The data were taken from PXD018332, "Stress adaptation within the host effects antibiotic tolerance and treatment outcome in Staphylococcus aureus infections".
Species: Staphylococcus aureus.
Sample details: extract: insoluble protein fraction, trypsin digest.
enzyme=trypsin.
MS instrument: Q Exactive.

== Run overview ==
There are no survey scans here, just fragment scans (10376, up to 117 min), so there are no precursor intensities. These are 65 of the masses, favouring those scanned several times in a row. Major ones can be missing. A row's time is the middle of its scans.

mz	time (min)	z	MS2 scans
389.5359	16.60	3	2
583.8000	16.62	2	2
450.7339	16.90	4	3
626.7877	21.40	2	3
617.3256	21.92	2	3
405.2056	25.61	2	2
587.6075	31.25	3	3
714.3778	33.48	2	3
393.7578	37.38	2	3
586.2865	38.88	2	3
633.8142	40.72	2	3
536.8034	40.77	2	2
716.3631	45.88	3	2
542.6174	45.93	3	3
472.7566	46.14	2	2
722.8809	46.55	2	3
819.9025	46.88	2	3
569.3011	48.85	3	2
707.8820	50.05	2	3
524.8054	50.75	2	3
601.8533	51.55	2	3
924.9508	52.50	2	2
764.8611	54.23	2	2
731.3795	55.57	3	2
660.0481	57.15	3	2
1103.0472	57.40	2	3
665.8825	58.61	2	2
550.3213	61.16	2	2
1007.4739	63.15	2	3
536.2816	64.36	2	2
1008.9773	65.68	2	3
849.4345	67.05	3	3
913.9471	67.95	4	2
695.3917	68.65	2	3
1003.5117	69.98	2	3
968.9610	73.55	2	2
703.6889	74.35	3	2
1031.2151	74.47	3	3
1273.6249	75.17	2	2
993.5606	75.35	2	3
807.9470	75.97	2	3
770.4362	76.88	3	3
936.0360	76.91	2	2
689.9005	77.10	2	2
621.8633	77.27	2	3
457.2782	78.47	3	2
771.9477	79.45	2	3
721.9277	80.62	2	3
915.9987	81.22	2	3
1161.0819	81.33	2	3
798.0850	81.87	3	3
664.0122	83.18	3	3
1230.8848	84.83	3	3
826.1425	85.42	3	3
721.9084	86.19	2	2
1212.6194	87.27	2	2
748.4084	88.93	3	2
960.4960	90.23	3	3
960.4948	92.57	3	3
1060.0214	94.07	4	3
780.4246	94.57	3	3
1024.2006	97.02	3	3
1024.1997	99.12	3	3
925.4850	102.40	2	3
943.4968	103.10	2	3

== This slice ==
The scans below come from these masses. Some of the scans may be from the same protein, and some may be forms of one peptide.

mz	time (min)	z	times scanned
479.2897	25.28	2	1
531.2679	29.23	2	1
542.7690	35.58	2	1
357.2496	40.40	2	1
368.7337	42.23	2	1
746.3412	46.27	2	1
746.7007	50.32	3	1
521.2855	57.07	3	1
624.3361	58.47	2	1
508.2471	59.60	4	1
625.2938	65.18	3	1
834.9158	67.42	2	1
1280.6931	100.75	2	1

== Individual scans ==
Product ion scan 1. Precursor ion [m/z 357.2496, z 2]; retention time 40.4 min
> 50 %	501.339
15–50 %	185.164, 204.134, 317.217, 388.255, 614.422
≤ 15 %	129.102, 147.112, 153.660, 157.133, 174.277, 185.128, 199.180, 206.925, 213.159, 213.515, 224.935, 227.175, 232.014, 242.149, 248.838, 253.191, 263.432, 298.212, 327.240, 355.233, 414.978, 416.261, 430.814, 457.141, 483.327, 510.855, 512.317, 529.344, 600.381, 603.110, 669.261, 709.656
Interpretation: VILAIGK
Conf.: 0.99
Competing matches: none in contention
From: Phosphoribosylamine--glycine ligase (purD, P65895)
Identified fragments: 129.10 [y1-18] | 147.11 [y1] | 157.13 [internal LA-28] | 185.13 [internal LA] | 185.16 [a2] | 199.18 [internal IL-28] | 204.13 [y2] | 213.16 [b2] | 227.18 [internal IL] | 242.15 [internal AIG] | 298.21 [internal ILA] | 317.22 [y3] | 355.23 [internal LAIG] | 388.26 [y4] | 501.34 [y5] | 614.42 [y6]

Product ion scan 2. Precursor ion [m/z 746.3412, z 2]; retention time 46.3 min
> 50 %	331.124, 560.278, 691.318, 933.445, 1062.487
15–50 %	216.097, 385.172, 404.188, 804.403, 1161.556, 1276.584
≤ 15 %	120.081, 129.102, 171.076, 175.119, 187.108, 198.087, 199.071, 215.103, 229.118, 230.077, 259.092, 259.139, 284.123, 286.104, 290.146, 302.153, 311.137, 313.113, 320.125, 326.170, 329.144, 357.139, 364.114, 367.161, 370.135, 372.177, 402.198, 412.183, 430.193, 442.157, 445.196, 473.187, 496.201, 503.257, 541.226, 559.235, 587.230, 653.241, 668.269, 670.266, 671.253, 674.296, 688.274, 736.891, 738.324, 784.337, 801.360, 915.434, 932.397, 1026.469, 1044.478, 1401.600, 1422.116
Interpretation: TNDVEEIMGVNDR
Conf.: 0.99
Competing matches: none in contention
From: Bifunctional protein GlmU (glmU, A0AB74E7P4)
Identified fragments: 175.12 [y1] | 187.11 [internal DV-28] | 198.09 [b2-18] | 199.07 [b2-17] | 215.10 [internal DV] | 216.10 [b2] | 229.12 [internal VE] | 230.08 [internal ND] | 259.09 [internal EE] | 290.15 [y2] | 302.15 [internal IMG] | 313.11 [b3-18] | 329.14 [internal NDV] | 331.12 [b3] | 372.18 [internal EEI] | 402.20 [a4] | 404.19 [y3] | 412.18 [b4-18] | 430.19 [b4] | 473.19 [internal DVEE] | 503.26 [y4] | 541.23 [b5-18] | 559.24 [b5] | 560.28 [y5] | 670.27 [b6-18] | 671.25 [b6-17] | 674.30 [y6-17] | 688.27 [b6] | 691.32 [y6] | 784.34 [b7-17] | 801.36 [b7] | 804.40 [y7] | 915.43 [y8-18] | 932.40 [b8] | 933.45 [y8] | 1044.48 [y9-18] | 1062.49 [y9] | 1161.56 [y10] | 1276.58 [y11]

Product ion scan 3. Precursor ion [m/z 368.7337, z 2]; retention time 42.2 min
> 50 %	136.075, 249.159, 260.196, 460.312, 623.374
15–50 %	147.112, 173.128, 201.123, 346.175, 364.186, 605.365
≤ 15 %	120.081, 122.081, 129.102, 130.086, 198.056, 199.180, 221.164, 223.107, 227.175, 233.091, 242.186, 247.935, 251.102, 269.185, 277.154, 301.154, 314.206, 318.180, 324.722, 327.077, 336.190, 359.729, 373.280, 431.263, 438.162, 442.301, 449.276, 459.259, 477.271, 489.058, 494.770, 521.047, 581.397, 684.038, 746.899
Interpretation: unknown

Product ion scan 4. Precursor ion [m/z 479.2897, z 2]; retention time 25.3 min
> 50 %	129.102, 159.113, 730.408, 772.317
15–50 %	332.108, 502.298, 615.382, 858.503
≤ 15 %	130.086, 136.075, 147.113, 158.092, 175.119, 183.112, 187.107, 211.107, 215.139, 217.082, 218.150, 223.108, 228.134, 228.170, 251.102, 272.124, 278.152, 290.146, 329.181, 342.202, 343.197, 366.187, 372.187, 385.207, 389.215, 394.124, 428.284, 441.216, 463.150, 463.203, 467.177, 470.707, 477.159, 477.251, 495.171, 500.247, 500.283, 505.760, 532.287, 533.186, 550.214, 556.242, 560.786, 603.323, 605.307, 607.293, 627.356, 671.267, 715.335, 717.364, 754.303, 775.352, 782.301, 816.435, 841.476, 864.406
Interpretation: VKDIIVDR
Conf.: 0.99
Competing matches: none in contention
From: Acyl carrier protein (acpP, P0A001)
Identified fragments: 158.09 [y1-17] | 175.12 [y1] | 228.17 [b2] | 290.15 [y2] | 342.20 [internal DII] | 343.20 [b3] | 372.19 [y3-17] | 389.22 [y3] | 502.30 [y4] | 615.38 [y5] | 730.41 [y6] | 841.48 [y7-17] | 858.50 [y7]

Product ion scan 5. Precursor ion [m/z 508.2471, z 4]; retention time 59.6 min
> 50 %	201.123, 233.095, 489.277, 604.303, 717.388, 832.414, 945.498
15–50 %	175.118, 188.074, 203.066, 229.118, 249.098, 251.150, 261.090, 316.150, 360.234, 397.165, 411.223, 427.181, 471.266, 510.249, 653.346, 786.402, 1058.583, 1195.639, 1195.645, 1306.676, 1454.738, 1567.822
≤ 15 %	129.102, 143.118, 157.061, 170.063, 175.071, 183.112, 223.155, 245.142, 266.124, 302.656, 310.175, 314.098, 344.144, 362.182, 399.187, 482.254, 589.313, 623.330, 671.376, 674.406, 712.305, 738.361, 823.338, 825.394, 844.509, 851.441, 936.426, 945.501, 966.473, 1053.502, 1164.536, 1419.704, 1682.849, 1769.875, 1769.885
Interpretation: MESDLMQHIIDLDEGKR
Conf.: 0.99
Competing matches: none in contention
From: Phosphoribosylamine--glycine ligase (purD, P65895)
Identified fragments: 175.07 [internal SD-28] | 175.12 [y1] | 203.07 [internal SD] | 223.16 [internal HI-28] | 233.10 [a2] | 245.14 [y4(2+)] | 251.15 [internal HI] | 261.09 [b2] | 266.12 [internal QH] | 302.66 [y5(2+)] | 316.15 [internal SDL] | 360.23 [y3] | 397.17 [internal MQH] | 471.27 [y4-18] | 489.28 [y4] | 510.25 [internal LMQH] | 589.31 [y10-18(2+)] | 604.30 [y5] | 653.35 [y11-18(2+)] | 717.39 [y6] | 832.41 [y7] | 945.50 [y8] | 1058.58 [y9] | 1195.65 [y10] | 1306.68 [y11-17] | 1454.74 [y12] | 1567.82 [y13] | 1682.85 [y14] | 1769.89 [y15]
Likely co-fragmented peptide: DLDFLTYK [z=2] - 229.12 [b2] | 310.18 [y2] | 344.14 [b3] | 411.22 [y3] | 671.38 [y5] | 786.40 [y6]

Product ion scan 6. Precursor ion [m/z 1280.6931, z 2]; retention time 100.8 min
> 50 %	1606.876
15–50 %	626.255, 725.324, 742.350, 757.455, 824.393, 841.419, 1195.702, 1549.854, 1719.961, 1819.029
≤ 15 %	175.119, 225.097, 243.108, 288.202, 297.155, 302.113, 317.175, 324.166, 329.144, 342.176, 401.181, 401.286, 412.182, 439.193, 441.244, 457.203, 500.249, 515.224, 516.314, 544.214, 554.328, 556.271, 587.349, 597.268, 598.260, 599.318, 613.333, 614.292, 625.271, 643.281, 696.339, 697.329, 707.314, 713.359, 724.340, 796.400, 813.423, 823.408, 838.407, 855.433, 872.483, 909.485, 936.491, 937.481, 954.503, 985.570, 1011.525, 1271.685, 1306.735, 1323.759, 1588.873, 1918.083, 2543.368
Interpretation: QNVDWVVIGPEQPLIDGLADILR
Conf.: 0.99
Competing matches: none in contention
From: Phosphoribosylamine--glycine ligase (purD, P65895)
Identified fragments: 175.12 [y1] | 225.10 [b2-18] | 243.11 [b2] | 288.20 [y2] | 302.11 [internal DW] | 324.17 [b3-18] | 329.14 [internal NVD] | 342.18 [b3] | 401.18 [internal VDW] | 401.29 [y3] | 412.18 [internal GPEQ] | 439.19 [b4-18] | 457.20 [b4] | 500.25 [internal VDWV] | 515.22 [internal NVDW] | 516.31 [y4] | 587.35 [y5] | 625.27 [b5-18] | 626.26 [b5-17] | 643.28 [b5] | 724.34 [b6-18] | 725.32 [b6-17] | 742.35 [b6] | 757.46 [y7] | 813.42 [a7] | 823.41 [b7-18] | 824.39 [b7-17] | 841.42 [b7] | 872.48 [y8] | 936.49 [b8-18] | 937.48 [b8-17] | 954.50 [b8] | 985.57 [y9] | 1011.53 [b9] | 1195.70 [y11] | 1271.69 [precursor-18(2+)] | 1306.74 [y12-17] | 1323.76 [y12] | 1549.85 [y14] | 1588.87 [y15-18] | 1606.88 [y15] | 1719.96 [y16] | 1819.03 [y17] | 1918.08 [y18]

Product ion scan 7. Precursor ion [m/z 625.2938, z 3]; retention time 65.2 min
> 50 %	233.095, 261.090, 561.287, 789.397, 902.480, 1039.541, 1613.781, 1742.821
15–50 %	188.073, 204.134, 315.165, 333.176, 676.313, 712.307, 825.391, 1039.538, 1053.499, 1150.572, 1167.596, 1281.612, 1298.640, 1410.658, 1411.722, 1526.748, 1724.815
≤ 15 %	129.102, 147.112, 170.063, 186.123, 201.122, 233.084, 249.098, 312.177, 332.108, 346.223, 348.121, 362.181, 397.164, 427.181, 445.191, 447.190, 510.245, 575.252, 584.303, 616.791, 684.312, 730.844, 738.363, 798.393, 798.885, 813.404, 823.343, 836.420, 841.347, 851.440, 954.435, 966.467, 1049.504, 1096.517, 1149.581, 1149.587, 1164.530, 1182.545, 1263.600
Against scan 5, the neutral mass is about 156.10 Da lighter. Shared peaks include that scan's b2. Shifted by that mass: scan 5's y3 to 204.13 (y2 here), y4 to 333.18 (y3 here), y6 to 561.29 (y5 here), y7 to 676.31 (y6 here), y8 to 789.40 (y7 here).
Interpretation: MESDLMQHIIDLDEGK
Conf.: 0.99
Competing matches: none in contention
From: Phosphoribosylamine--glycine ligase (purD, P65895)
Identified fragments: 129.10 [y1-18] | 147.11 [y1] | 186.12 [y2-18] | 204.13 [y2] | 233.10 [a2] | 261.09 [b2] | 315.17 [y3-18] | 332.11 [internal ESD] | 333.18 [y3] | 348.12 [b3] | 397.16 [internal MQH] | 445.19 [internal ESDL] | 447.19 [internal SDLM] | 510.25 [internal LMQH] | 561.29 [y5] | 584.30 [y10(2+)] | 676.31 [y6] | 789.40 [y7] | 798.39 [y14-18(2+)] | 798.89 [y14-17(2+)] | 902.48 [y8] | 1039.54 [y9] | 1149.59 [y10-18] | 1150.57 [y10-17] | 1167.60 [y10] | 1281.61 [y11-17] | 1298.64 [y11] | 1411.72 [y12] | 1526.75 [y13] | 1613.78 [y14] | 1724.82 [y15-18] | 1742.82 [y15]

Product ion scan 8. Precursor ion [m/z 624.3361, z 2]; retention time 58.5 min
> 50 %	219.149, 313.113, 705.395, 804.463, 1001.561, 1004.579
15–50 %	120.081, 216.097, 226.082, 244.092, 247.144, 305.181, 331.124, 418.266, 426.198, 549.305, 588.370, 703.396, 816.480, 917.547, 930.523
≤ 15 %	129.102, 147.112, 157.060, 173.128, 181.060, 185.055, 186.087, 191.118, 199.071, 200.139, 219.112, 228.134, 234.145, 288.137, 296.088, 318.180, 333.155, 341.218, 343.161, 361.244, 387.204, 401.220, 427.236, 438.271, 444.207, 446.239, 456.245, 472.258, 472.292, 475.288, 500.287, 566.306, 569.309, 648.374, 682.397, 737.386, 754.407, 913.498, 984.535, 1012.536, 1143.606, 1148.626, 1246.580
Interpretation: NESIVGVMLASK
Conf.: 0.99
Competing matches: none in contention
From: Phosphoribosylamine--glycine ligase (purD, P65895)
Identified fragments: 129.10 [y1-18] | 147.11 [y1] | 216.10 [a2] | 226.08 [b2-18] | 234.15 [y2] | 244.09 [b2] | 288.14 [internal GVM] | 305.18 [y3] | 313.11 [b3-18] | 331.12 [b3] | 387.20 [internal VGVM] | 401.22 [internal GVML] | 418.27 [y4] | 426.20 [b4-18] | 444.21 [b4] | 549.31 [y5] | 648.37 [y6] | 705.40 [y7] | 804.46 [y8] | 917.55 [y9] | 1004.58 [y10]
Likely co-fragmented peptide: VFANLDLNITK [z=2] - 247.14 [b2] | 318.18 [b3] | 361.24 [y3] | 475.29 [y4] | 588.37 [y5] | 703.40 [y6] | 816.48 [y7] | 930.52 [y8] | 1001.56 [y9] | 1148.63 [y10]

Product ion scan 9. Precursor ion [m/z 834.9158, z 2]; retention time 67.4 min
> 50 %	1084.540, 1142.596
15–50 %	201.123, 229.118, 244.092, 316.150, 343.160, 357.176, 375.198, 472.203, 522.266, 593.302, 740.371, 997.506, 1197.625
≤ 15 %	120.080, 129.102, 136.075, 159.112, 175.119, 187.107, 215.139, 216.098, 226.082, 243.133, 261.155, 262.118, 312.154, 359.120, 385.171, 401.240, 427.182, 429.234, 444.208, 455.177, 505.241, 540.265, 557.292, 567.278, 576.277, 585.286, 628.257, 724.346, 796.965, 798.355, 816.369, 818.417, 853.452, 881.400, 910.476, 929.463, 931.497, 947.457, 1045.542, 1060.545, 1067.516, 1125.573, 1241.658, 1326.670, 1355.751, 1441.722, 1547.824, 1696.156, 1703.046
Interpretation: DINEISSGIFAFNNK
Conf.: 0.99
Competing matches: none in contention
From: Bifunctional protein GlmU (glmU, A0AB74E7P4)
Identified fragments: 120.08 [imm(F)] | 129.10 [y1-18] | 201.12 [a2] | 215.14 [internal EI-28] | 216.10 [internal NE-28] | 226.08 [internal NE-18] | 229.12 [b2] | 243.13 [internal EI] | 244.09 [internal NE] | 261.16 [y2] | 262.12 [internal FN] | 343.16 [b3] | 357.18 [internal INE] | 375.20 [y3] | 444.21 [a4] | 455.18 [b4-17] | 472.20 [b4] | 505.24 [y4-17] | 522.27 [y4] | 557.29 [a5] | 567.28 [b5-18] | 576.28 [y5-17] | 585.29 [b5] | 593.30 [y5] | 740.37 [y6] | 798.36 [b8-18] | 816.37 [b8] | 853.45 [y7] | 910.48 [y8] | 929.46 [b9] | 997.51 [y9] | 1067.52 [y10-17] | 1084.54 [y10] | 1197.63 [y11] | 1326.67 [y12]

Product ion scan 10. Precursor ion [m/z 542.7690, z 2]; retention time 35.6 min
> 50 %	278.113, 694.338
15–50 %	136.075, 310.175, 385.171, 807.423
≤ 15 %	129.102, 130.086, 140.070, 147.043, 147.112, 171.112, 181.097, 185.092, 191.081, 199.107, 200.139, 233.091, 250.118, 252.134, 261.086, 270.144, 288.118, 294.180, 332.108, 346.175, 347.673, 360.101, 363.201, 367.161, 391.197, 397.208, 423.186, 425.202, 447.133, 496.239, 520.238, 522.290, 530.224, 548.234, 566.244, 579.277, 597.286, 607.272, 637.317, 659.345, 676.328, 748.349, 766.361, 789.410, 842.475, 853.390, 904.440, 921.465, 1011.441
Interpretation: YNIPTADYK
Conf.: 0.99
Competing matches: none in contention
From: Phosphoribosylamine--glycine ligase (purD, P65895)
Identified fragments: 129.10 [y1-18] | 130.09 [y1-17] | 136.08 [imm(Y)] | 147.11 [y1] | 171.11 [internal PT-28] | 181.10 [internal PT-18] | 199.11 [internal PT] | 250.12 [a2] | 252.13 [internal PTA-18] | 261.09 [b2-17] | 270.14 [internal PTA] | 278.11 [b2] | 288.12 [internal TAD] | 310.18 [y2] | 347.67 [y6(2+)] | 363.20 [a3] | 385.17 [internal PTAD] | 391.20 [b3] | 425.20 [y3] | 496.24 [y4] | 548.23 [internal PTADY] | 579.28 [y5-18] | 597.29 [y5] | 676.33 [y6-18] | 694.34 [y6] | 789.41 [y7-18] | 807.42 [y7] | 904.44 [y8-17] | 921.47 [y8]

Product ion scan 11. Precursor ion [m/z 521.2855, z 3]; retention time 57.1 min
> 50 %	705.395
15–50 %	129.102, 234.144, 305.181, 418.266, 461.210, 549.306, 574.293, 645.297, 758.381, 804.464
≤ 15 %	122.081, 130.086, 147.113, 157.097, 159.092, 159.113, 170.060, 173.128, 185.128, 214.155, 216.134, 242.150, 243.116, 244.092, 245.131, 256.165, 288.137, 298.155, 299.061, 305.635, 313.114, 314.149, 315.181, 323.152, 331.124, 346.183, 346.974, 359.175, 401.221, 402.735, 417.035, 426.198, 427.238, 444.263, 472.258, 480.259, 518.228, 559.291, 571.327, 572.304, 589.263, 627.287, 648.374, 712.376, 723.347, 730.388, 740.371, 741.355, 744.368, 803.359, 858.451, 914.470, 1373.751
Against scan 8, the neutral mass is about 314.18 Da heavier. The peaks in common include that scan's y1, y2, y3, y4, y5, y6, y7 and y8. Moved by the same mass: that scan's b3 to 645.30 (b5 here), b4 to 758.38 (b6 here).
Interpretation: WKNESIVGVMLASK
Conf.: 0.99
Competing matches: none in contention
From: Phosphoribosylamine--glycine ligase (purD, P65895)
Identified fragments: 129.10 [y1-18] | 130.09 [y1-17] | 147.11 [y1] | 157.10 [internal VG] | 159.09 [imm(W)] | 185.13 [internal LA] | 216.13 [y2-18] | 234.14 [y2] | 244.09 [internal NE] | 245.13 [internal ML] | 256.17 [internal VGV] | 288.14 [internal GVM] | 298.16 [b2-17] | 305.18 [y3] | 313.11 [internal NES-18] | 314.15 [b5-18(2+)] | 315.18 [b2] | 323.15 [b5(2+)] | 331.12 [internal NES] | 401.22 [internal GVML] | 402.74 [y8(2+)] | 418.27 [y4] | 549.31 [y5] | 627.29 [b5-18] | 645.30 [b5] | 648.37 [y6] | 705.40 [y7] | 730.39 [a6] | 740.37 [b6-18] | 741.36 [b6-17] | 758.38 [b6] | 804.46 [y8] | 914.47 [b8]

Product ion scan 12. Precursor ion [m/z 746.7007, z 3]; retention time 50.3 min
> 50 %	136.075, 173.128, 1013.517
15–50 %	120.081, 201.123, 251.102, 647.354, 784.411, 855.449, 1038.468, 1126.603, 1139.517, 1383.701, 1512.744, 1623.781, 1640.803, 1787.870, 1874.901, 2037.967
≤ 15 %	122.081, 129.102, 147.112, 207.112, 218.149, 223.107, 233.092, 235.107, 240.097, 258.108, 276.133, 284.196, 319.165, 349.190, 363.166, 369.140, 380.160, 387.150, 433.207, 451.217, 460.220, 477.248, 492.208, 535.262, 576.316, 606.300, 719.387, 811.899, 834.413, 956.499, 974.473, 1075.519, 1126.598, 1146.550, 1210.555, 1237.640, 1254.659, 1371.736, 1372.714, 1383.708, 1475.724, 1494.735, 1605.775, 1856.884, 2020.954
Interpretation: SLYSFQEEQLGTAHAVQMAK
Conf.: 0.99
Competing matches: none in contention
From: Bifunctional protein GlmU (glmU, A0AB74E7P4)
Identified fragments: 120.08 [imm(F)] | 129.10 [y1-18] | 136.08 [imm(Y)] | 147.11 [y1] | 173.13 [a2] | 201.12 [b2] | 207.11 [internal SF-28] | 218.15 [y2] | 223.11 [internal YS-28] | 233.09 [internal YS-18] | 235.11 [internal SF] | 240.10 [internal QE-18] | 251.10 [internal YS] | 258.11 [internal QE] | 276.13 [internal FQ] | 349.19 [y3] | 363.17 [internal SFQ] | 369.14 [internal QEE-18] | 387.15 [internal QEE] | 433.21 [b4-18] | 451.22 [b4] | 460.22 [y4-17] | 477.25 [y4] | 492.21 [internal SFQE] | 576.32 [y5] | 647.35 [y6] | 784.41 [y7] | 811.90 [y15-18(2+)] | 855.45 [y8] | 956.50 [y9] | 1013.52 [y10] | 1126.60 [y11] | 1237.64 [y12-17] | 1254.66 [y12] | 1383.71 [y13] | 1494.74 [y14-18] | 1512.74 [y14] | 1623.78 [y15-17] | 1640.80 [y15] | 1787.87 [y16] | 1856.88 [y17-18] | 1874.90 [y17] | 2020.95 [b18] | 2037.97 [y18]

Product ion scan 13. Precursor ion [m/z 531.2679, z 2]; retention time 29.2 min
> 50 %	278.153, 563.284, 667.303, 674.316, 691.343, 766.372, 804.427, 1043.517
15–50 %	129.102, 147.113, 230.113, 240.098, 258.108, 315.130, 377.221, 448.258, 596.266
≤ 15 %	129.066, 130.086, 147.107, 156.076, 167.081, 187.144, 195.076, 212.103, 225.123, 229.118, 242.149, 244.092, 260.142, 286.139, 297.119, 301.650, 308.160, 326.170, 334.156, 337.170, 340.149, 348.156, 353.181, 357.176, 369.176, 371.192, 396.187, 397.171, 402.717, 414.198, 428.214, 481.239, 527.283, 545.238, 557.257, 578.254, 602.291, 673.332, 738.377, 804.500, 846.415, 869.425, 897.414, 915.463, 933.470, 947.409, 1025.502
Interpretation: QEIQDAVMK
Conf.: 0.99
Competing matches: none in contention
From: Putative septation protein SpoVG (spoVG, Q99WA5)
Identified fragments: 129.10 [y1-18] | 130.09 [y1-17] | 147.11 [y1] | 230.11 [a2] | 240.10 [b2-18] | 242.15 [internal IQ] | 244.09 [internal QD] | 258.11 [b2] | 260.14 [y2-18] | 278.15 [y2] | 286.14 [internal DAV] | 315.13 [internal QDA] | 337.17 [y6-18(2+)] | 353.18 [b3-18] | 357.18 [internal IQD] | 371.19 [b3] | 377.22 [y3] | 402.72 [y7(2+)] | 414.20 [internal QDAV] | 428.21 [internal IQDA] | 448.26 [y4] | 481.24 [b4-18] | 563.28 [y5] | 596.27 [b5-18] | 667.30 [b6-18] | 673.33 [y6-18] | 674.32 [y6-17] | 691.34 [y6] | 766.37 [b7-18] | 804.43 [y7] | 897.41 [b8-18] | 915.46 [y8-18] | 933.47 [y8]

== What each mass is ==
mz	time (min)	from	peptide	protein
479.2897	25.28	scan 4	VKDIIVDR	acpP
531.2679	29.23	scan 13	QEIQDAVMK	spoVG
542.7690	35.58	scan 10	YNIPTADYK	purD
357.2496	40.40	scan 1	VILAIGK	purD
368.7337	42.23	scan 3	no label	-
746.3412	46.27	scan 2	TNDVEEIMGVNDR	glmU
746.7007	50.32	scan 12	SLYSFQEEQLGTAHAVQMAK	glmU
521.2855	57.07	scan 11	WKNESIVGVMLASK	purD
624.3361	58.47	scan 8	NESIVGVMLASK	purD
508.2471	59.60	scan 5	MESDLMQHIIDLDEGKR	purD
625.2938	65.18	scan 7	MESDLMQHIIDLDEGK	purD
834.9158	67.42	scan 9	DINEISSGIFAFNNK	glmU
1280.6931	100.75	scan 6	QNVDWVVIGPEQPLIDGLADILR	purD

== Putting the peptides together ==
- Scans 1, 5, 6, 7, 8, 10 and 11: 7 peptides of Phosphoribosylamine--glycine ligase (purD, P65895). These scans cover residues 62-84, 114-122, 298-314, 319-332 and 372-378 of its 415 residues.
- Scans 2, 9 and 12: 3 peptides of Bifunctional protein GlmU (glmU, A0AB74E7P4). These scans cover residues 67-86, 164-178 and 217-229 of its 460 residues.